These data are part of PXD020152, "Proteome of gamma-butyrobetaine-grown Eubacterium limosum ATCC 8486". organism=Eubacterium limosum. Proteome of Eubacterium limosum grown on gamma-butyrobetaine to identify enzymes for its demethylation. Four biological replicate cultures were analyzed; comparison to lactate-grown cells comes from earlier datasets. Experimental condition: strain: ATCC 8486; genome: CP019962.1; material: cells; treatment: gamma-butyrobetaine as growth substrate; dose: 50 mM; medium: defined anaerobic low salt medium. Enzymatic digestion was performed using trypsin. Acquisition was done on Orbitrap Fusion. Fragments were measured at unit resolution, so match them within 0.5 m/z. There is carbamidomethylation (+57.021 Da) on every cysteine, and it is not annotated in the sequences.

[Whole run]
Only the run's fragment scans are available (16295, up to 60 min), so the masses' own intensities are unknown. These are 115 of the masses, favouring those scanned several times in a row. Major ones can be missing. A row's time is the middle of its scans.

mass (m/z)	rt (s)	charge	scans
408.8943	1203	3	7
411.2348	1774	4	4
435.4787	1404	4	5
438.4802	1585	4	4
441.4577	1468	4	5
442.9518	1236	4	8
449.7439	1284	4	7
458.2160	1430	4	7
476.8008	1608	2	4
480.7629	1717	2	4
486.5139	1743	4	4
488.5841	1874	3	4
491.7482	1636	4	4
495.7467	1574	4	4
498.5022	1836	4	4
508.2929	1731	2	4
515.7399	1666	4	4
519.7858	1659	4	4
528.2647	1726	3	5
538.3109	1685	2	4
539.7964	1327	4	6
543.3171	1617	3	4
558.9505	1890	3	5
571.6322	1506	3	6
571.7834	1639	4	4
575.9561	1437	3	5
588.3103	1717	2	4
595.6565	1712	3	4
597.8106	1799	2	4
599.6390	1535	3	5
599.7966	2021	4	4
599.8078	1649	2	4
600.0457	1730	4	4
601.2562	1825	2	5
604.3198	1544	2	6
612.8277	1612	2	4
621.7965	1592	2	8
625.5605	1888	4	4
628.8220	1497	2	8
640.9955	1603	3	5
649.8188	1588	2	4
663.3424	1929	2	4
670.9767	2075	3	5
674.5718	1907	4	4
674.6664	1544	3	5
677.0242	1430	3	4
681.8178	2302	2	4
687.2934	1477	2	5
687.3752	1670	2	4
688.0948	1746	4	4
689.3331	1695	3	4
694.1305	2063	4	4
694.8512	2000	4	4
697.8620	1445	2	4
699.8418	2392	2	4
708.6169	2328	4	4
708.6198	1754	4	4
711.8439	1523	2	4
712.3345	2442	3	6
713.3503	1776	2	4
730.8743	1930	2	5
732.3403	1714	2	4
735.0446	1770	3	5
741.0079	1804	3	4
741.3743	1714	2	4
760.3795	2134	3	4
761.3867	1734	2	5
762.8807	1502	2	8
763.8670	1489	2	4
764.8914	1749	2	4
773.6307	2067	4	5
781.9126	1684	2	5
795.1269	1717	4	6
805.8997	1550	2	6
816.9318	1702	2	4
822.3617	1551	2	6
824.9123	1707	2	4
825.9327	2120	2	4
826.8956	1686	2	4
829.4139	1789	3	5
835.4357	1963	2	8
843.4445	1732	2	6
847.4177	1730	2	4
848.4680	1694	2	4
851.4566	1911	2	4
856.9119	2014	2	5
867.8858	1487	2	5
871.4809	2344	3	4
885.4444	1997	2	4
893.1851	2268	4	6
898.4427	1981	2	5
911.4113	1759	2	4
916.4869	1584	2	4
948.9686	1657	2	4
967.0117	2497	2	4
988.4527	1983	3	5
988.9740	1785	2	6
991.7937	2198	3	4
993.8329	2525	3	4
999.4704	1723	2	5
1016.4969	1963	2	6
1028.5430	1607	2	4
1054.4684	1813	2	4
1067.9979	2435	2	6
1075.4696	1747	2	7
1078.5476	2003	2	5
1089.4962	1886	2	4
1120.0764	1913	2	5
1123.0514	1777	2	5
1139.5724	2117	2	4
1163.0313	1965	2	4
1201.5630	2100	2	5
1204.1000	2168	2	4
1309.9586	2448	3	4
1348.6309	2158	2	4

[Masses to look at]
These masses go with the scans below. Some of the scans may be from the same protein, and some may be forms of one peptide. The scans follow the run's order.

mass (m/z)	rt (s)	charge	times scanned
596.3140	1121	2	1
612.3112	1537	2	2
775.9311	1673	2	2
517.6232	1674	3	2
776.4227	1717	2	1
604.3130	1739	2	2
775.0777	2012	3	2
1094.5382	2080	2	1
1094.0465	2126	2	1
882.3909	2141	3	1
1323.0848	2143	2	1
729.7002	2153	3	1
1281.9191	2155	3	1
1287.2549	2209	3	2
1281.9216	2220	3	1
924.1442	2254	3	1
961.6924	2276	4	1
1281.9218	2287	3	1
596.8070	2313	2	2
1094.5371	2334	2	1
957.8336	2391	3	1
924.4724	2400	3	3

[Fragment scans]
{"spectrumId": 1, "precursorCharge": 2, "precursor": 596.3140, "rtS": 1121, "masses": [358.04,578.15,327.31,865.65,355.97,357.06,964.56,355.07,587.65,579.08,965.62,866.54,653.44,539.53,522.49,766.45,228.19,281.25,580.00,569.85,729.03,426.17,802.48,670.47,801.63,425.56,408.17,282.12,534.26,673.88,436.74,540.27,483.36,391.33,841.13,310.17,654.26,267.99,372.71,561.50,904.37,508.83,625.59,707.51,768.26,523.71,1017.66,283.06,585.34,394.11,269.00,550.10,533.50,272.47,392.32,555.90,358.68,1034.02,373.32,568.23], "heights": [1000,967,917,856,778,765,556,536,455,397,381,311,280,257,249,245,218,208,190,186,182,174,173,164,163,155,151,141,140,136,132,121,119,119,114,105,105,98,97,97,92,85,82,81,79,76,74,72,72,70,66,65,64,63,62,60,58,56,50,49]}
Ion assignments:
228.19	b2
310.17	b3-NH3
327.31	b3
373.32	y3-H2O
391.33	y3
408.17	b4-H2O
426.17	b4
522.49	y4 or b5-NH3
539.53	b5 or y9²⁺
587.65	precursor-H2O²⁺
653.44	y5 or b6-NH3
670.47	b6
766.45	y6
801.63	b7
865.65	y7
866.54	y7 13C
964.56	y8
965.62	y8 13C
1017.66	b9
Candidates, best first: {"NLVVLMMESR": "99%"}
Protein: Methyltransferase (B2M23_16855, A0AAC9QX04)

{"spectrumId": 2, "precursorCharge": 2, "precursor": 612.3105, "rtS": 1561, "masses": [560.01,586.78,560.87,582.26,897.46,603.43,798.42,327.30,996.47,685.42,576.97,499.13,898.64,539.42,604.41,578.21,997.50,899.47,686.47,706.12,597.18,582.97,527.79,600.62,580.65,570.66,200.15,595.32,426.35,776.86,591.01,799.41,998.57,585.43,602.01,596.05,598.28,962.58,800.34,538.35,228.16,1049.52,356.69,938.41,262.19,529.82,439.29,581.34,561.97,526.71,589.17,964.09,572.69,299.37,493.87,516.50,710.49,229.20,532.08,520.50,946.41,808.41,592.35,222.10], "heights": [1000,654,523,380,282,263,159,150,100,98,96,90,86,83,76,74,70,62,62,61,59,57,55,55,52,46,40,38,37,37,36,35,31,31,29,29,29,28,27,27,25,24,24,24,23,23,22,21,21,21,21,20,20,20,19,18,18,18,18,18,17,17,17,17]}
Against scan 1, this peptide measures about 31.99 Da heavier. Recurring here: scan 1's b2, b3 and b4. Moved by the same mass: that scan's b9 to 1049.52, y6 to 798.42, y7 to 897.46, y8 to 996.47.
Ion assignments:
200.15	a2
228.16	b2
262.19	y2
327.30	b3
426.35	b4
499.13	y8²⁺
538.35	y4
539.42	b5
603.43	precursor-H2O²⁺
685.42	y5
686.47	b6
798.42	y6
799.41	y6 13C
897.46	y7
898.64	y7 13C
962.58	b8
996.47	y8
997.50	y8 13C
1049.52	b9
Candidates, best first: {"NLVVLM[Oxidation]M[Oxidation]ESR": "99%"}
Protein: Methyltransferase (B2M23_16855, A0AAC9QX04)

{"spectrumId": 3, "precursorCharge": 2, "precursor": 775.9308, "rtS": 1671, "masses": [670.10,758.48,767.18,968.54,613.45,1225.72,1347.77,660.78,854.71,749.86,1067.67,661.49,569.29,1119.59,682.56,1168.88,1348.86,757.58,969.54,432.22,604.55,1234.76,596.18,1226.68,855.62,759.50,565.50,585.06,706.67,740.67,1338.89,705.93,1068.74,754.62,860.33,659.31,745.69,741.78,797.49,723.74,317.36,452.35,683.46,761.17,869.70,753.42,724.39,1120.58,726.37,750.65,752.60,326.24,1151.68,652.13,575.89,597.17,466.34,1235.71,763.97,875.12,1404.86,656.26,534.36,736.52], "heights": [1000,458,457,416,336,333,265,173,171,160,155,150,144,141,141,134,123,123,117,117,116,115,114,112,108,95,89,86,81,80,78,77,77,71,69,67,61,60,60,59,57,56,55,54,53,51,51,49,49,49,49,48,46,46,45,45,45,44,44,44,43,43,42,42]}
Ion assignments:
317.36	y3
326.24	b3
432.22	y4
466.34	b5-H2O
534.36	y10²⁺
565.50	b6-H2O
569.29	y5
585.06	y11²⁺
604.55	y12-H2O²⁺
613.45	y12²⁺
670.10	y13²⁺
682.56	y6
683.46	y6 13C
736.52	b8-H2O
754.62	b8
767.18	precursor-H2O²⁺
797.49	y7
854.71	y8
855.62	y8 13C
869.70	b9
968.54	y9
969.54	y9 13C
1067.67	y10
1068.74	y10 13C
1119.59	b11
1120.58	b11 13C
1151.68	y11-NH3
1168.88	y11
1225.72	y12
1226.68	y12 13C
1234.76	b12
1235.71	b12 13C
1338.89	y13
1347.77	b13
1348.86	b13 13C
1404.86	b14
Candidates, best first: {"VIIGTVNGDLHDIGK": "99%"}
Protein: Methyltransferase (B2M23_16855, A0AAC9QX04)

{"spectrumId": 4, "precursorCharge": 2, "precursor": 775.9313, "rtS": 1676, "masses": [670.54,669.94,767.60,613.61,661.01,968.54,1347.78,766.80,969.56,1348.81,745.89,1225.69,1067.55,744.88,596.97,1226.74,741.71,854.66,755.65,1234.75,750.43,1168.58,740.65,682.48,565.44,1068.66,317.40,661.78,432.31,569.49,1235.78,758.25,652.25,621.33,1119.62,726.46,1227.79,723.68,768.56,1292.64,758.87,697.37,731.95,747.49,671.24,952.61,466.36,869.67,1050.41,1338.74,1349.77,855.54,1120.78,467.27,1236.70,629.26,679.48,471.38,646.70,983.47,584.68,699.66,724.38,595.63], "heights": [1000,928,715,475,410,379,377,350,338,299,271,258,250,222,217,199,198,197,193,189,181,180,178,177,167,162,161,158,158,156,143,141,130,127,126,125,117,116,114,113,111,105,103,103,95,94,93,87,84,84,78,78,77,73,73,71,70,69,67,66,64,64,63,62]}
Same precursor as scan 3 and at about the same time. The peaks in common include that scan's y6, y9, y10, y11, y12, y12²⁺, y13 and y13²⁺.
Ion assignments:
317.40	y3
432.31	y4
466.36	b5-H2O
565.44	b6-H2O
569.49	y5
613.61	y12²⁺
661.01	y13-H2O²⁺
669.94	y13²⁺
679.48	b7-H2O
682.48	y6
697.37	b7
726.46	y14²⁺ or a8
766.80	precursor-H2O²⁺
869.67	b9
968.54	y9
1067.55	y10
1068.66	y10 13C
1119.62	b11
1120.78	b11 13C
1168.58	y11
1225.69	y12
1226.74	y12 13C
1234.75	b12
1235.78	b12 13C
1338.74	y13
1347.78	b13
1348.81	b13 13C
Candidates, best first: {"VIIGTVNGDLHDIGK": "99%"}
Protein: Methyltransferase (B2M23_16855, A0AAC9QX04)

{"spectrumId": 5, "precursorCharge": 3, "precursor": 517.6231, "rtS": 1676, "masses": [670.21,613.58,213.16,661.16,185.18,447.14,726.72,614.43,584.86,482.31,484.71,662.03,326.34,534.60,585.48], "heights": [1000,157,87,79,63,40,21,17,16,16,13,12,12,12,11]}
The same neutral mass as scan 3, at another charge and at about the same time. The peaks in common include scan 3's b3, y12²⁺ and y13²⁺.
Ion assignments:
185.18	a2
213.16	b2
326.34	b3
447.14	y13³⁺
613.58	y12²⁺
661.16	y13-H2O²⁺
670.21	y13²⁺
726.72	y14²⁺
Candidates, best first: {"VIIGTVNGDLHDIGK": "90%"}
Protein: Methyltransferase (B2M23_16855, A0AAC9QX04)

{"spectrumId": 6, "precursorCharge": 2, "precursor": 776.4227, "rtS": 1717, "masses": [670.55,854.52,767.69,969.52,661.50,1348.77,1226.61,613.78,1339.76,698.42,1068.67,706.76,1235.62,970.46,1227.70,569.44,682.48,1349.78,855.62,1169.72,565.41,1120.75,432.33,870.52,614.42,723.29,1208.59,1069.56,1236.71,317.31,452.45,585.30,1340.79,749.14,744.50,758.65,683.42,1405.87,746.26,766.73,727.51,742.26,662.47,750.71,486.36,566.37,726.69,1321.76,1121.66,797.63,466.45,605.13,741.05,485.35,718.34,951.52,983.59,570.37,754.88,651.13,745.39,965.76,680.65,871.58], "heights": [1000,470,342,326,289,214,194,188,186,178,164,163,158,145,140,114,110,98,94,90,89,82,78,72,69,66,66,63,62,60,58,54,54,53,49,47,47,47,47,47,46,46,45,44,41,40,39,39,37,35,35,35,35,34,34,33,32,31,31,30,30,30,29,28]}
Compared with scan 4, the neutral mass is about 0.98 Da heavier. Shared peaks include scan 4's y3, y4, y5, y6 and y12²⁺.
Ion assignments:
317.31	y3
432.33	y4
466.45	b5-H2O
485.35	y9²⁺
565.41	b6-H2O
566.37	b6-H2O 13C
569.44	y5
570.37	y5 13C
613.78	y12²⁺
661.50	y13-H2O²⁺
670.55	y13²⁺
682.48	y6
683.42	y6 13C
698.42	b7
767.69	precursor-H2O²⁺
797.63	y7
854.52	y8
855.62	y8 13C
870.52	b9
871.58	b9 13C
951.52	y9-H2O
969.52	y9
970.46	y9 13C
983.59	b10
1068.67	y10
1069.56	y10 13C
1120.75	b11
1121.66	b11 13C
1169.72	y11
1208.59	y12-H2O
1226.61	y12
1227.70	y12 13C
1235.62	b12
1236.71	b12 13C
1321.76	y13-H2O
1339.76	y13
1340.79	y13 13C
1348.77	b13
1349.78	b13 13C
1405.87	b14
Candidates, best first: {"VIIGTVN[Deamidated]GDLHDIGK": "99%"}
Protein: Methyltransferase (B2M23_16855, A0AAC9QX04)

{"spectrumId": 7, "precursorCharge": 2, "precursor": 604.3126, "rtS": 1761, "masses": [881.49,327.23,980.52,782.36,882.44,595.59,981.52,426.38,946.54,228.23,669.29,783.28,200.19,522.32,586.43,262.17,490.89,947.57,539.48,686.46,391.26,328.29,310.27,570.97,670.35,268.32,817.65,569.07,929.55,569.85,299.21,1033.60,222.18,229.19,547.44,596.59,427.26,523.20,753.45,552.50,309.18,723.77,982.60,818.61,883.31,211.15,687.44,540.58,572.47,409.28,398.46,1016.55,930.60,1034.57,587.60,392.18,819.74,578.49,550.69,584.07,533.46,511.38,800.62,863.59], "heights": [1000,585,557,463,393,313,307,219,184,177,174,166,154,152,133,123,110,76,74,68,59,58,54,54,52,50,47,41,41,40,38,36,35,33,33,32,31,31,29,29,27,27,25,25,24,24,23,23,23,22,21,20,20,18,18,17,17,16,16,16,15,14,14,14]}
Relative to scan 2, the neutral mass is about 16.00 Da lighter. Recurring here: that scan's b2, b3, b4, b5, b6 and y2. Moved by the same mass: scan 2's b8 to 946.54, b9 to 1033.60, y4 to 522.32, y5 to 669.29, y6 to 782.36.
Ion assignments:
200.19	a2
211.15	b2-NH3
228.23	b2
262.17	y2
299.21	a3
309.18	b3-H2O
310.27	b3-NH3
327.23	b3
391.26	y3
392.18	y3 13C
398.46	a4
409.28	b4-NH3
426.38	b4
427.26	b4 13C
490.89	y8²⁺
522.32	y4
523.20	y4 13C
539.48	b5
540.58	b5 13C
547.44	y9²⁺
595.59	precursor-H2O²⁺
669.29	y5
670.35	y5 13C
686.46	b6
687.44	b6 13C
782.36	y6
783.28	y6 13C
881.49	y7
882.44	y7 13C
929.55	b8-NH3
930.60	b8-NH3 13C
946.54	b8
947.57	b8 13C
980.52	y8
981.52	y8 13C
1016.55	b9-NH3
1033.60	b9
1034.57	b9 13C
Candidates, best first: {"NLVVLM[Oxidation]MESR": "85%", "NLVVLMM[Oxidation]ESR": "15%"}
These differ only in where the modification sits.
Protein: Methyltransferase (B2M23_16855, A0AAC9QX04)

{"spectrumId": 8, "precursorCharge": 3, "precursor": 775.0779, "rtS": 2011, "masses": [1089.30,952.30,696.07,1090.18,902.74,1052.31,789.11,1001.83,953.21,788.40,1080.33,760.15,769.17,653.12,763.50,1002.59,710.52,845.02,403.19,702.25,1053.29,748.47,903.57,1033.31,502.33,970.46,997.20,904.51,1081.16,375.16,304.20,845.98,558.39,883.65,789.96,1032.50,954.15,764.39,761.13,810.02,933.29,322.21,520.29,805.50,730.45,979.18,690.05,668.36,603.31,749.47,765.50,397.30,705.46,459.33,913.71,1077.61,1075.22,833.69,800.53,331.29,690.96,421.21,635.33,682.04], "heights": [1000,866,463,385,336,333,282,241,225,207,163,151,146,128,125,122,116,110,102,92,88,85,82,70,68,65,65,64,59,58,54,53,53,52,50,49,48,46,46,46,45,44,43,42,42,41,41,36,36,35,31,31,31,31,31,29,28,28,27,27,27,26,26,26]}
Ion assignments:
304.20	b3-H2O
322.21	b3
331.29	y3
403.19	b4-H2O or b8²⁺
421.21	b4
459.33	y4
520.29	b5
558.39	y5
603.31	y10²⁺
635.33	b6
653.12	y11²⁺
705.46	y6
710.52	y12²⁺
730.45	b7-H2O
748.47	b7
749.47	b7 13C
760.15	y13²⁺
769.17	precursor-H2O³⁺
788.40	y14²⁺
805.50	b8
810.02	b15²⁺
845.02	y15²⁺
883.65	b16²⁺
902.74	y16²⁺
952.30	y17²⁺
997.20	b18²⁺
1001.83	y18²⁺
1032.50	b19²⁺
1052.31	y19²⁺
1077.61	y9
1080.33	b20-H2O²⁺
1089.30	b20²⁺
Candidates, best first: {"GYTVVDLGVDVKEDQFVQAIK": "99%"}
Protein: Methyltransferase (B2M23_16855, A0AAC9QX04)

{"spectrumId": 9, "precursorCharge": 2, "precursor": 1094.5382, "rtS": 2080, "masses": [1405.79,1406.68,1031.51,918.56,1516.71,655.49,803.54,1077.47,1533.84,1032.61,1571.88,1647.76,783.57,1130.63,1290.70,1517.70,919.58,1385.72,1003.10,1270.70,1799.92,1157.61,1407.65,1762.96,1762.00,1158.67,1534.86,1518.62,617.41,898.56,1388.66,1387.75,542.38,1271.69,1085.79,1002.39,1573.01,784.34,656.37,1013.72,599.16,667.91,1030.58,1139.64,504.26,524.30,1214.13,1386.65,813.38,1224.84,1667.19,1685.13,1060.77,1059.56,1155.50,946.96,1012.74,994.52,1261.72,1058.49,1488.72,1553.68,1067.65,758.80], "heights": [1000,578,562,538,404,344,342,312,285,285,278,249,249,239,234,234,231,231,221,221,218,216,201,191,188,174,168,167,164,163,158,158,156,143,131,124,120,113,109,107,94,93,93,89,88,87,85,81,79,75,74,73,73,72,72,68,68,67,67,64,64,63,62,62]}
Ion assignments:
504.26	y4
524.30	b5-H2O
542.38	b5
617.41	y5
655.49	b6
656.37	b6 13C
783.57	b7
803.54	y7
898.56	b8
918.56	y8
919.58	y8 13C
1013.72	y9-H2O
1030.58	a9
1031.51	y9
1032.61	y9 13C
1058.49	b9
1085.79	precursor-H2O²⁺
1130.63	y10
1139.64	b10-H2O
1157.61	b10
1158.67	b10 13C
1270.70	b11
1271.69	b11 13C
1290.70	y11
1385.72	b12
1386.65	b12 13C
1387.75	y12-H2O
1388.66	y12-NH3
1405.79	y12
1406.68	y12 13C
1533.84	y13
1534.86	y13 13C
1553.68	b14-H2O
1571.88	b14
1573.01	b14 13C
1762.00	y15
1762.96	y15 13C
1799.92	b16
Candidates, best first: {"AILEDIQN[Deamidated]CVLDGELDEIK": "98%"}
Protein: Methyltransferase (B2M23_16855, A0AAC9QX04)

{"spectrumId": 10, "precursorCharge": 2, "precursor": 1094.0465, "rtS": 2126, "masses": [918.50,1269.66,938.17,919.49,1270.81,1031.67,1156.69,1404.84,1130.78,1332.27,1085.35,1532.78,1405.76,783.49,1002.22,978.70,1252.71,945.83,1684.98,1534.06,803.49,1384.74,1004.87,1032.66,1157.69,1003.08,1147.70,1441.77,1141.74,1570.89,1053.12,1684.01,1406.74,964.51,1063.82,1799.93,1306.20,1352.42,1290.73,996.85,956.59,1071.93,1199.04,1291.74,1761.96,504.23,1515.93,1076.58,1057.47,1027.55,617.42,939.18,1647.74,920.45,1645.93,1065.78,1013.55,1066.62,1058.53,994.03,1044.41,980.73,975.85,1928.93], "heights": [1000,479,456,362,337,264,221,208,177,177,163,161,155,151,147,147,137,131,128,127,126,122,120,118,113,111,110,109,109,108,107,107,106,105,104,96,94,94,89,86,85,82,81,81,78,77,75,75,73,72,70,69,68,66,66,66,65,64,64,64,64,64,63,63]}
Relative to scan 9, the neutral mass is about 0.98 Da lighter. Recurring here: that scan's b7, y4, y5, y7, y8, y9, y10 and y11.
Ion assignments:
504.23	y4
617.42	y5
783.49	b7
803.49	y7
918.50	y8
919.49	y8 13C
945.83	y16²⁺
1002.22	y17²⁺
1013.55	y9-H2O
1031.67	y9
1032.66	y9 13C
1057.47	b9
1085.35	precursor-H2O²⁺
1130.78	y10
1156.69	b10
1157.69	b10 13C
1252.71	b11-NH3
1269.66	b11
1270.81	b11 13C
1290.73	y11
1291.74	y11 13C
1384.74	b12
1404.84	y12
1405.76	y12 13C
1441.77	b13
1532.78	y13
1570.89	b14
1645.93	y14
1684.01	b15
1684.98	b15 13C
Candidates, best first: {"AILEDIQNCVLDGELDEIK": "99%"}
Protein: Methyltransferase (B2M23_16855, A0AAC9QX04)

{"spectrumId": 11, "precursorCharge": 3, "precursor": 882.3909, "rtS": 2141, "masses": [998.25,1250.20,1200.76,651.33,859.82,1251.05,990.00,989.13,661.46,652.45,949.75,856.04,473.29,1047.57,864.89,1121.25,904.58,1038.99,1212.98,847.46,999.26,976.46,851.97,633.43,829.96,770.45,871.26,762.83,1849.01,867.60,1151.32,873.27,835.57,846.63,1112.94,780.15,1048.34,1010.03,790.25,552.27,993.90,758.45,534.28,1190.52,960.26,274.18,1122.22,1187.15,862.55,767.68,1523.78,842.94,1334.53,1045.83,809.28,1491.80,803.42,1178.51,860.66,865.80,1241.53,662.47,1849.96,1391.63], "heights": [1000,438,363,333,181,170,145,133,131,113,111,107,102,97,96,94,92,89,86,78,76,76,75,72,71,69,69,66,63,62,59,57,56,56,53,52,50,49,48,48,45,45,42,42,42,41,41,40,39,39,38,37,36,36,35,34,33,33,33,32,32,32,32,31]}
Ion assignments:
274.18	b3
473.29	y4
534.28	b5-H2O
552.27	b5
651.33	b6
652.45	b6 13C
661.46	y6
835.57	y15²⁺
862.55	b16-H2O²⁺
904.58	y8
949.75	y17²⁺
976.46	b9
989.13	y18-H2O²⁺
998.25	y18²⁺
1047.57	y19²⁺
1121.25	y20²⁺
1200.76	b22²⁺
1250.20	b23²⁺
1391.63	y13-H2O
Candidates, best first: {"SGEMFVPEVMESADTMNEGMQVVK": "90%"}
Protein: Methyltransferase (B2M23_16855, A0AAC9QX04)

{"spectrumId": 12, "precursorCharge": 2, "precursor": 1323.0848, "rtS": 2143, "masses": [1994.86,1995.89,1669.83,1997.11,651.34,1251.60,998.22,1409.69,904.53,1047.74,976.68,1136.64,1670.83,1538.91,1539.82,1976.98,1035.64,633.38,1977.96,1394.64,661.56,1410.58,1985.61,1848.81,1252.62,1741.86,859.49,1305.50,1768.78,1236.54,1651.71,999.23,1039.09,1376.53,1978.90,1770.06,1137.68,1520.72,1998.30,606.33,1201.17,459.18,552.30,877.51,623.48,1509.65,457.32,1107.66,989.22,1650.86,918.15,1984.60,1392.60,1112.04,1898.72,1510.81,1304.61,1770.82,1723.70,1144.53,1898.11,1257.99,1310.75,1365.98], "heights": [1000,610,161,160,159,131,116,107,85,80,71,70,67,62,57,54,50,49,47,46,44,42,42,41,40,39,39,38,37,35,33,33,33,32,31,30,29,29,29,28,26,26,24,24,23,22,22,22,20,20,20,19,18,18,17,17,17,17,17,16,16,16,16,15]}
The same neutral mass as scan 11, in a different charge state and at about the same time. The peaks in common include that scan's b5, b6, y6, y8, y18²⁺ and y19²⁺.
Ion assignments:
552.30	b5
623.48	a6
633.38	b6-H2O
651.34	b6
661.56	y6
859.49	b8-H2O
877.51	b8
904.53	y8
998.22	y18²⁺
1035.64	y9
1047.74	y19²⁺
1107.66	b10
1136.64	y10
1137.68	y10 13C
1236.54	b11
1251.60	y11
1252.62	y11 13C
1376.53	b13-H2O
1394.64	b13
1409.69	y13
1410.58	y13 13C
1509.65	b14
1510.81	b14 13C
1520.72	y14-H2O
1538.91	y14
1539.82	y14 13C
1651.71	y15-H2O
1669.83	y15
1670.83	y15 13C
1723.70	b16-H2O
1741.86	b16
1768.78	y16
1976.98	y18-H2O
1994.86	y18
1995.89	y18 13C
Candidates, best first: {"SGEMFVPEVMESADTMNEGMQVVK": "99%"}
Protein: Methyltransferase (B2M23_16855, A0AAC9QX04)

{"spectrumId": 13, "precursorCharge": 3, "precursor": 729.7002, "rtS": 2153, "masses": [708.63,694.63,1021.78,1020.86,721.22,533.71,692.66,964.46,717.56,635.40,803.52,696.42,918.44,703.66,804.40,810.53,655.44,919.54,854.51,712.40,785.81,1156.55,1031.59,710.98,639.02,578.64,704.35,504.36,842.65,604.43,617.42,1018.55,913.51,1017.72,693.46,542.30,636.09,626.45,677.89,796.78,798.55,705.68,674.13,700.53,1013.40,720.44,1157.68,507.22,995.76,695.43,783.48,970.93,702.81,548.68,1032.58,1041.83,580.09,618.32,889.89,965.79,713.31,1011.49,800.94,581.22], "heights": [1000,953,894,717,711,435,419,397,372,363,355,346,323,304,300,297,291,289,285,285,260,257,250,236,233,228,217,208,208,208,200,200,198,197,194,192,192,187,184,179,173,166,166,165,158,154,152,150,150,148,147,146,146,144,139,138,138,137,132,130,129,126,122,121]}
Same neutral mass as scan 10, in a different charge state and at about the same time. The peaks in common include that scan's b7, b10, y4, y5, y7, y8 and y9.
Ion assignments:
504.36	y4
542.30	b5
617.42	y5
635.40	b11²⁺
655.44	b6
692.66	b12²⁺
702.81	y12²⁺
721.22	b13²⁺
783.48	b7
803.52	y7
842.65	b15²⁺
918.44	y8
964.46	b17²⁺
1020.86	b18²⁺
1031.59	y9
1032.58	y9 13C
1156.55	b10
1157.68	b10 13C
Candidates, best first: {"AILEDIQNCVLDGELDEIK": "90%"}
Protein: Methyltransferase (B2M23_16855, A0AAC9QX04)

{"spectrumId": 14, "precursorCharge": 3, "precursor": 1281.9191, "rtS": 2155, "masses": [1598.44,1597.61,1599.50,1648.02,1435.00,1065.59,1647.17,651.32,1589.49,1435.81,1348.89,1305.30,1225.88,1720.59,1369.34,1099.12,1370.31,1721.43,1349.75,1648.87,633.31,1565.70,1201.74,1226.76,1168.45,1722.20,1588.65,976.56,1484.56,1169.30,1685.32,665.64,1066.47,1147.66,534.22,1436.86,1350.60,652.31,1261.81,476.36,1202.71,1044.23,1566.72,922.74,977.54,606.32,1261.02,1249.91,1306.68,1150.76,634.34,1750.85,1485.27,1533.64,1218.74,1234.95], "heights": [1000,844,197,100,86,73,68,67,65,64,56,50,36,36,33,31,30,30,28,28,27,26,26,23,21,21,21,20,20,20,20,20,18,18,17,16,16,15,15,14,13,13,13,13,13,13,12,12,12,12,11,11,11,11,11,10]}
Relative to scan 12, the neutral mass is about 1198.58 Da heavier. Shared peaks include that scan's b6. Shifted by that mass, divided by the ion's charge: that scan's y18²⁺ to 1597.61 (y29²⁺ here), y19²⁺ to 1647.17 (y30²⁺ here).
Ion assignments:
633.31	b6-H2O
634.34	b6-H2O 13C
651.32	b6
652.31	b6 13C
665.64	y12²⁺
976.56	b9
977.54	b9 13C
1168.45	y21²⁺
1201.74	y11
1202.71	y11 13C
1225.88	y22²⁺
1369.34	y25²⁺
1435.00	y26²⁺
1484.56	y27²⁺
1597.61	y29²⁺
1647.17	y30²⁺
1720.59	y31²⁺
Candidates, best first: {"SGEMFVPEVMESADTM[Oxidation]NEGMQVVKPLITDADMPTK": "70%", "SGEMFVPEVMESADTMNEGM[Oxidation]QVVKPLITDADMPTK": "15%"}
These differ only in where the modification sits.
Protein: Methyltransferase (B2M23_16855, A0AAC9QX04)

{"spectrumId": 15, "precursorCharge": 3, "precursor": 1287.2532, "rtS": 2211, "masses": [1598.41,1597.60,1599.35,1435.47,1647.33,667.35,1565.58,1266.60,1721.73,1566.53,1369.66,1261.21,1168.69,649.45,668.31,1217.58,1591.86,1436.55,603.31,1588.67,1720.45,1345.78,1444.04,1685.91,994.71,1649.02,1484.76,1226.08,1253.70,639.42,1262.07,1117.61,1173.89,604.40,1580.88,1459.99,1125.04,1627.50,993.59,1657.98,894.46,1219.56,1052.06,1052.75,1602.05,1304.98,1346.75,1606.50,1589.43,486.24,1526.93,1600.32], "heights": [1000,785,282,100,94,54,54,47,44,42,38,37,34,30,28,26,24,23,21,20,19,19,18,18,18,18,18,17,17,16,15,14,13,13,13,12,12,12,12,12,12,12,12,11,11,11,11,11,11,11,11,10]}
Ion assignments:
649.45	b6-H2O
667.35	b6
668.31	b6 13C
1217.58	y11
1261.21	y23²⁺
1591.86	b29²⁺
1597.60	y29²⁺
Candidates, best first: {"SGEM[Oxidation]FVPEVMESADTMNEGMQVVKPLITDADM[Oxidation]PTK": "85%"}
Protein: Methyltransferase (B2M23_16855, A0AAC9QX04)

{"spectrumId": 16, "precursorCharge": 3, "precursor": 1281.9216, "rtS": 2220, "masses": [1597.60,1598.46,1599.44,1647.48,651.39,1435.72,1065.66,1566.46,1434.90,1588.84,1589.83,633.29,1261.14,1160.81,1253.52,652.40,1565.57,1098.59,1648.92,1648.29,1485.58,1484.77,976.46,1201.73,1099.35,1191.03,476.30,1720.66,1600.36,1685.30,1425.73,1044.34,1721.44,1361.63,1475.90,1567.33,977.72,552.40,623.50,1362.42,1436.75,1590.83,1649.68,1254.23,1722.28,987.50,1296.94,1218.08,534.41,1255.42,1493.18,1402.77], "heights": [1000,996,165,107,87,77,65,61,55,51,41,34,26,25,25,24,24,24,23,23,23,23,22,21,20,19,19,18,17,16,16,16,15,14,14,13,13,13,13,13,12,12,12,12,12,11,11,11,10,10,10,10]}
Ion assignments:
633.29	b6-H2O
651.39	b6
652.40	b6 13C
976.46	b9
1098.59	y30³⁺
1201.73	y11
1253.52	y23²⁺
1434.90	y26²⁺
1597.60	y29²⁺
Candidates, best first: {"SGEMFVPEVM[Oxidation]ESADTMNEGMQVVKPLITDADMPTK": "35%", "SGEMFVPEVMESADTM[Oxidation]NEGMQVVKPLITDADMPTK": "30%", "SGEMFVPEVMESADTMNEGM[Oxidation]QVVKPLITDADMPTK": "15%"}
These differ only in where the modification sits.
Protein: Methyltransferase (B2M23_16855, A0AAC9QX04)

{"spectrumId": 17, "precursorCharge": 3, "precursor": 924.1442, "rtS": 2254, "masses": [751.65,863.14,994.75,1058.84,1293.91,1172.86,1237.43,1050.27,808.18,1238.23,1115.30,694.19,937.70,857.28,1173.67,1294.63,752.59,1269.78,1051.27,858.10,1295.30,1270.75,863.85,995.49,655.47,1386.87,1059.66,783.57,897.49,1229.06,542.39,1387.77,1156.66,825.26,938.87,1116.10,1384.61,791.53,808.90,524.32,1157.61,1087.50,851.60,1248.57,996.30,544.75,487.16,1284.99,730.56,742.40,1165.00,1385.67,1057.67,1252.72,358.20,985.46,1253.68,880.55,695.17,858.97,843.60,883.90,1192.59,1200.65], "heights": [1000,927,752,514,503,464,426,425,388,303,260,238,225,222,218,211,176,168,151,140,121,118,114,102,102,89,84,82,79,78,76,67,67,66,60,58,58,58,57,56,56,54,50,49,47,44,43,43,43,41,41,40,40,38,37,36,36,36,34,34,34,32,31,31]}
Compared with scan 13, this peptide measures about 583.33 Da heavier. The peaks in common include that scan's b5, b6, b7 and b10. Moved by the same mass, divided by the ion's charge: scan 13's y4 to 1087.50 (y9 here), y5 to 1200.65 (y10 here), y7 to 1386.87 (y12 here), y12²⁺ to 994.75 (y17²⁺ here).
Ion assignments:
524.32	b5-H2O
542.39	b5
655.47	b6
694.19	y12²⁺
730.56	y6
751.65	y13²⁺
783.57	b7
808.18	y14²⁺
843.60	y7
857.28	y15²⁺ or y22-NH3³⁺
863.14	y22³⁺
897.49	b8
937.70	y16²⁺
994.75	y17²⁺
1057.67	b9
1058.84	y18²⁺
1087.50	y9
1115.30	y19²⁺
1156.66	b10
1157.61	b10 13C
1172.86	y20²⁺
1200.65	y10
1237.43	y21²⁺
1248.57	b22²⁺
1252.72	b11-NH3
1253.68	b11-NH3 13C
1269.78	b11
1270.75	b11 13C
1293.91	y22²⁺
1384.61	b12
1385.67	b12 13C
1386.87	y12
1387.77	y12 13C
Candidates, best first: {"AILEDIQNCVLDGELDEIKDLVQK": "99%"}
Protein: Methyltransferase (B2M23_16855, A0AAC9QX04)

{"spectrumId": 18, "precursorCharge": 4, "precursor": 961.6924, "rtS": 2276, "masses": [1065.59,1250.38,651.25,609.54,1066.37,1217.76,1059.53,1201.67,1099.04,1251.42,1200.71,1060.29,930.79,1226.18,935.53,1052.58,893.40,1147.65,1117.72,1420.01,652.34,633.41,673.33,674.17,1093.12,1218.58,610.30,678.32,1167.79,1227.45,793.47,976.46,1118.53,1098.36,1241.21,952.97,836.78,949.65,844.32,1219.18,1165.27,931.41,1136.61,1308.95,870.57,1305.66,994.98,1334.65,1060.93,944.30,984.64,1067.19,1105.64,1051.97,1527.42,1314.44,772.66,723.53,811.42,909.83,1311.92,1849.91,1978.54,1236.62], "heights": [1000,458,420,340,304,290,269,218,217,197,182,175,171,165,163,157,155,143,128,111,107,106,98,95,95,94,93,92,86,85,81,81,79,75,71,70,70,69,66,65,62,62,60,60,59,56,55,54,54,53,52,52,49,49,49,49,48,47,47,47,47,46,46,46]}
Against scan 11, the neutral mass is about 1198.59 Da heavier. Shared peaks include scan 11's b6, b9, b22²⁺ and b23²⁺.
Ion assignments:
609.54	y11²⁺
633.41	b6-H2O
651.25	b6
652.34	b6 13C
673.33	y12²⁺
678.32	y6
772.66	y14²⁺
793.47	y7
930.79	y17²⁺
976.46	b9
994.98	y18²⁺
1051.97	y19²⁺
1065.59	y29³⁺
1098.36	y30³⁺
1117.72	y20²⁺
1147.65	y31³⁺
1200.71	b22²⁺
1217.76	y11
1218.58	y11 13C
1236.62	b11
1241.21	b23-H2O²⁺
1250.38	b23²⁺
Candidates, best first: {"SGEMFVPEVMESADTMNEGMQVVKPLITDADM[Oxidation]PTK": "99%"}
Protein: Methyltransferase (B2M23_16855, A0AAC9QX04)

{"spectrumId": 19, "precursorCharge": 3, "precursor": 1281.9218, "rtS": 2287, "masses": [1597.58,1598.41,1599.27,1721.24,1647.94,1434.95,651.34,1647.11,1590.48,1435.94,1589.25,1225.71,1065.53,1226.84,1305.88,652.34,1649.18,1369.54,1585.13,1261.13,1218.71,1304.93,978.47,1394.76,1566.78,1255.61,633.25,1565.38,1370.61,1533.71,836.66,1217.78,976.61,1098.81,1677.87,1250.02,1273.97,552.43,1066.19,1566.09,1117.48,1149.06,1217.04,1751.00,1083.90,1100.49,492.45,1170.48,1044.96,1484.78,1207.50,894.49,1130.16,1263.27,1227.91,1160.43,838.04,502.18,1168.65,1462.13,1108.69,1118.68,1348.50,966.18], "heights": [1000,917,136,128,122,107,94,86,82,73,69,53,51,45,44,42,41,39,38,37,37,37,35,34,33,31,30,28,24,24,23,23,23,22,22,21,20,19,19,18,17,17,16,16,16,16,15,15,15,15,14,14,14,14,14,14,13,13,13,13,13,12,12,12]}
The same neutral mass as scan 18, at another charge and at about the same time. Recurring here: that scan's b6, b9, b23²⁺ and y11.
Ion assignments:
633.25	b6-H2O
651.34	b6
652.34	b6 13C
836.66	y15²⁺
976.61	b9
1217.78	y11
1225.71	y22²⁺
1250.02	b23²⁺
1261.13	y23²⁺
1369.54	y25²⁺
1394.76	b13
1434.95	y26²⁺
1597.58	y29²⁺
1647.11	y30²⁺
Candidates, best first: {"SGEMFVPEVMESADTMNEGMQVVKPLITDADM[Oxidation]PTK": "85%"}
Protein: Methyltransferase (B2M23_16855, A0AAC9QX04)

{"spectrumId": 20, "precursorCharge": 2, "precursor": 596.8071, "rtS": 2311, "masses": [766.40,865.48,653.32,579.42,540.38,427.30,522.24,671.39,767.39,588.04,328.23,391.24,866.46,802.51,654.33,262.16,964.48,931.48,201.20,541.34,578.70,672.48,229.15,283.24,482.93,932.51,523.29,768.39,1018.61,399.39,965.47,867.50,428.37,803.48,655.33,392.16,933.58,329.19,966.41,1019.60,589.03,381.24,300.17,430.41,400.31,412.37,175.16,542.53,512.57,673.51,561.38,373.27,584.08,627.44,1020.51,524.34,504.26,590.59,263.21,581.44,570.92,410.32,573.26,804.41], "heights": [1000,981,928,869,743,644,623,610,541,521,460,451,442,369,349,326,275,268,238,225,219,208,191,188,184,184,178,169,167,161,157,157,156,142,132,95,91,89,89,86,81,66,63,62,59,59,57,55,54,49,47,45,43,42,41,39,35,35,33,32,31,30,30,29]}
Relative to scan 1, the neutral mass is about 0.99 Da heavier. Shared peaks include that scan's y3, y6, y7 and y8.
Ion assignments:
175.16	y1
201.20	a2
229.15	b2
262.16	y2
300.17	a3
328.23	b3
373.27	y3-H2O
391.24	y3
392.16	y3 13C
399.39	a4
410.32	b4-NH3
427.30	b4
428.37	b4 13C
482.93	y8²⁺
504.26	y4-H2O
522.24	y4
523.29	y4 13C
540.38	b5
541.34	b5 13C
588.04	precursor-H2O²⁺
653.32	y5
654.33	y5 13C
671.39	b6
672.48	b6 13C
766.40	y6
767.39	y6 13C
802.51	b7
803.48	b7 13C
865.48	y7
866.46	y7 13C
931.48	b8
932.51	b8 13C
964.48	y8
965.47	y8 13C
1018.61	b9
1019.60	b9 13C
Candidates, best first: {"N[Deamidated]LVVLMMESR": "98%"}
Protein: Methyltransferase (B2M23_16855, A0AAC9QX04)

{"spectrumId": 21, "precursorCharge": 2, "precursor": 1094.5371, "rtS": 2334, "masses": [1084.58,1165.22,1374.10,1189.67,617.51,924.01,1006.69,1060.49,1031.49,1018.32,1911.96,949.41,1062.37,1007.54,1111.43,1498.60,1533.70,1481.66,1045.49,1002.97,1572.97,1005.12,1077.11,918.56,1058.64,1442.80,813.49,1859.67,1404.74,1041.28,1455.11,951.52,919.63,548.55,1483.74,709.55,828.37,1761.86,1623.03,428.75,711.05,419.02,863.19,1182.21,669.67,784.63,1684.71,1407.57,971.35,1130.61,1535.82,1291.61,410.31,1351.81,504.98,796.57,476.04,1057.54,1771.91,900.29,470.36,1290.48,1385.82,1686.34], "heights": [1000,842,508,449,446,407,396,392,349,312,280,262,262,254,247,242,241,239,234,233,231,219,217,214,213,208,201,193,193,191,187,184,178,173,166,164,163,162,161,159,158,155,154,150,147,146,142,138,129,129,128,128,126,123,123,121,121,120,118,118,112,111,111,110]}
The same precursor as scan 9, but 4 min later. A modification may sit on another residue here, which would move the fragments between the two sites. Recurring here: scan 9's b12, y5, y8, y9, y10, y11, y13 and y15.
Ion assignments:
617.51	y5
784.63	b7
918.56	y8
1031.49	y9
1058.64	b9
1130.61	y10
1290.48	y11
1385.82	b12
1404.74	y12
1442.80	b13
1533.70	y13
1761.86	y15
1911.96	b17-NH3
Candidates, best first: {"AILEDIQ[Deamidated]NCVLDGELDEIK": "98%"}
Protein: Methyltransferase (B2M23_16855, A0AAC9QX04)

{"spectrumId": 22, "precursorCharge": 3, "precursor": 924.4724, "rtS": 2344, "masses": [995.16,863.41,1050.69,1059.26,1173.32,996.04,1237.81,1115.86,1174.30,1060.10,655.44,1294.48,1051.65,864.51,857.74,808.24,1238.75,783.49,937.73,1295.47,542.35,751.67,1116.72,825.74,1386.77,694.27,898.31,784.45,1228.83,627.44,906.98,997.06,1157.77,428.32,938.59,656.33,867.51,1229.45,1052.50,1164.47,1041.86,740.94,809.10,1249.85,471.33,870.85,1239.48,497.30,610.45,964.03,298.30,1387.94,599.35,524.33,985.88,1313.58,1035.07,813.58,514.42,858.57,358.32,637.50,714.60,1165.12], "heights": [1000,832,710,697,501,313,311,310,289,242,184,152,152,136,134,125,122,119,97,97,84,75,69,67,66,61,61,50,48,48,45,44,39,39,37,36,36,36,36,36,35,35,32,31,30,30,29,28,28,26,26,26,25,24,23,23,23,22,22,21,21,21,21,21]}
Against scan 17, the neutral mass is about 0.98 Da heavier. Shared peaks include that scan's y13²⁺, y14²⁺, y16²⁺, y17²⁺, y18²⁺, y20²⁺, y21²⁺ and y22³⁺.
Ion assignments:
298.30	b3
524.33	b5-H2O
542.35	b5
637.50	b6-H2O
655.44	b6
656.33	b6 13C
751.67	y13²⁺
783.49	b7
784.45	b7 13C
808.24	y14²⁺
857.74	y15²⁺
863.41	y22³⁺
937.73	y16²⁺
995.16	y17²⁺
1059.26	y18²⁺
1115.86	y19²⁺
1157.77	b10
1173.32	y20²⁺
1237.81	y21²⁺
1294.48	y22²⁺
1386.77	y12
1387.94	y12 13C
Candidates, best first: {"AILEDIQN[Deamidated]CVLDGELDEIKDLVQK": "85%", "AILEDIQNCVLDGELDEIKDLVQ[Deamidated]K": "5%"}
These differ only in where the modification sits.
Protein: Methyltransferase (B2M23_16855, A0AAC9QX04)

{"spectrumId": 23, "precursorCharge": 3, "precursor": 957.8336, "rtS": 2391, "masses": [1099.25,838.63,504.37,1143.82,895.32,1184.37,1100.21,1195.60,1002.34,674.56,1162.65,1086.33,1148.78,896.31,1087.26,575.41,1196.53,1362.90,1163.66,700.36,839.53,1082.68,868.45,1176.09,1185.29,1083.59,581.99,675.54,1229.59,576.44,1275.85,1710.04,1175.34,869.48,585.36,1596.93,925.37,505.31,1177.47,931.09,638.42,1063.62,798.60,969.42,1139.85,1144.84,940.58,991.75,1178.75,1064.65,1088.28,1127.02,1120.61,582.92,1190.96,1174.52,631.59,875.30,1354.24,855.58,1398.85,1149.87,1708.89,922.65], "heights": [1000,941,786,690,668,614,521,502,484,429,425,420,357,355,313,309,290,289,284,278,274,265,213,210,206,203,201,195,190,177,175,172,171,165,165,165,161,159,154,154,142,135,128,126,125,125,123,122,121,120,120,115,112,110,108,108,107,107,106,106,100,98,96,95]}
Ion assignments:
504.37	y4
505.31	y4 13C
575.41	y5
581.99	y11²⁺
585.36	b6
638.42	y12²⁺
674.56	y6
675.54	y6 13C
700.36	b7
798.60	b16²⁺
838.63	y16²⁺
868.45	b9
895.32	y17²⁺
969.42	b10
1002.34	y19²⁺
1082.68	b11
1083.59	b11 13C
1086.33	y21²⁺
1099.25	b22²⁺
1139.85	b23-H2O²⁺
1143.82	y22²⁺
1148.78	b23²⁺
1162.65	y11
1163.66	y11 13C
1175.34	b24-H2O²⁺
1184.37	b24²⁺
1195.60	b12
1196.53	b12 13C
1275.85	y12
1362.90	b27²⁺
1708.89	b17
Candidates, best first: {"AVDEGIDPATIIN[Deamidated]DGLIGGM[Oxidation]NIVAPLFK as its M+1 isotope": "90%"}
Protein: Methyltransferase (B2M23_16855, A0AAC9QX04)

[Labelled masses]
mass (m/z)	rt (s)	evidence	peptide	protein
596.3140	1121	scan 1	NLVVLMMESR	Methyltransferase (A0AAC9QX04)
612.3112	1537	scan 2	NLVVLM[Oxidation]M[Oxidation]ESR	Methyltransferase (A0AAC9QX04)
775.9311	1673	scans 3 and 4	VIIGTVNGDLHDIGK	Methyltransferase (A0AAC9QX04)
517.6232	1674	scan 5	VIIGTVNGDLHDIGK	Methyltransferase (A0AAC9QX04)
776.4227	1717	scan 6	VIIGTVN[Deamidated]GDLHDIGK	Methyltransferase (A0AAC9QX04)
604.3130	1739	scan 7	NLVVLM[Oxidation]MESR (site uncertain)	Methyltransferase (A0AAC9QX04)
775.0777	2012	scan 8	GYTVVDLGVDVKEDQFVQAIK	Methyltransferase (A0AAC9QX04)
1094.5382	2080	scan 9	AILEDIQN[Deamidated]CVLDGELDEIK	Methyltransferase (A0AAC9QX04)
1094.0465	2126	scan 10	AILEDIQNCVLDGELDEIK	Methyltransferase (A0AAC9QX04)
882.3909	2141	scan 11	SGEMFVPEVMESADTMNEGMQVVK	Methyltransferase (A0AAC9QX04)
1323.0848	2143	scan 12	SGEMFVPEVMESADTMNEGMQVVK	Methyltransferase (A0AAC9QX04)
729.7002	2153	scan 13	AILEDIQNCVLDGELDEIK	Methyltransferase (A0AAC9QX04)
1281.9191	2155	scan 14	SGEMFVPEVMESADTM[Oxidation]NEGMQVVKPLITDADMPTK (site uncertain)	Methyltransferase (A0AAC9QX04)
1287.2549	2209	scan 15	SGEM[Oxidation]FVPEVMESADTMNEGMQVVKPLITDADM[Oxidation]PTK	Methyltransferase (A0AAC9QX04)
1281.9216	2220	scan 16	SGEMFVPEVM[Oxidation]ESADTMNEGMQVVKPLITDADMPTK (site uncertain)	Methyltransferase (A0AAC9QX04)
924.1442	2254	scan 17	AILEDIQNCVLDGELDEIKDLVQK	Methyltransferase (A0AAC9QX04)
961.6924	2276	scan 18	SGEMFVPEVMESADTMNEGMQVVKPLITDADM[Oxidation]PTK	Methyltransferase (A0AAC9QX04)
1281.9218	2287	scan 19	SGEMFVPEVMESADTMNEGMQVVKPLITDADM[Oxidation]PTK	Methyltransferase (A0AAC9QX04)
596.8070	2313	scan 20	N[Deamidated]LVVLMMESR	Methyltransferase (A0AAC9QX04)
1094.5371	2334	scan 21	AILEDIQ[Deamidated]NCVLDGELDEIK	Methyltransferase (A0AAC9QX04)
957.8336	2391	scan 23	AVDEGIDPATIIN[Deamidated]DGLIGGM[Oxidation]NIVAPLFK as its M+1 isotope	Methyltransferase (A0AAC9QX04)
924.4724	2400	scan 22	AILEDIQN[Deamidated]CVLDGELDEIKDLVQK (site uncertain)	Methyltransferase (A0AAC9QX04)

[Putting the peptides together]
- Scans 1, 2, 3, 4, 5, 6, 7, 8, 9, 10, 11, 12, 13, 14, 15, 16, 17, 18, 19, 20, 21, 22 and 23: 8 peptides of Methyltransferase (B2M23_16855, A0AAC9QX04). These scans cover residues 2-88 and 91-136 of its 211 residues.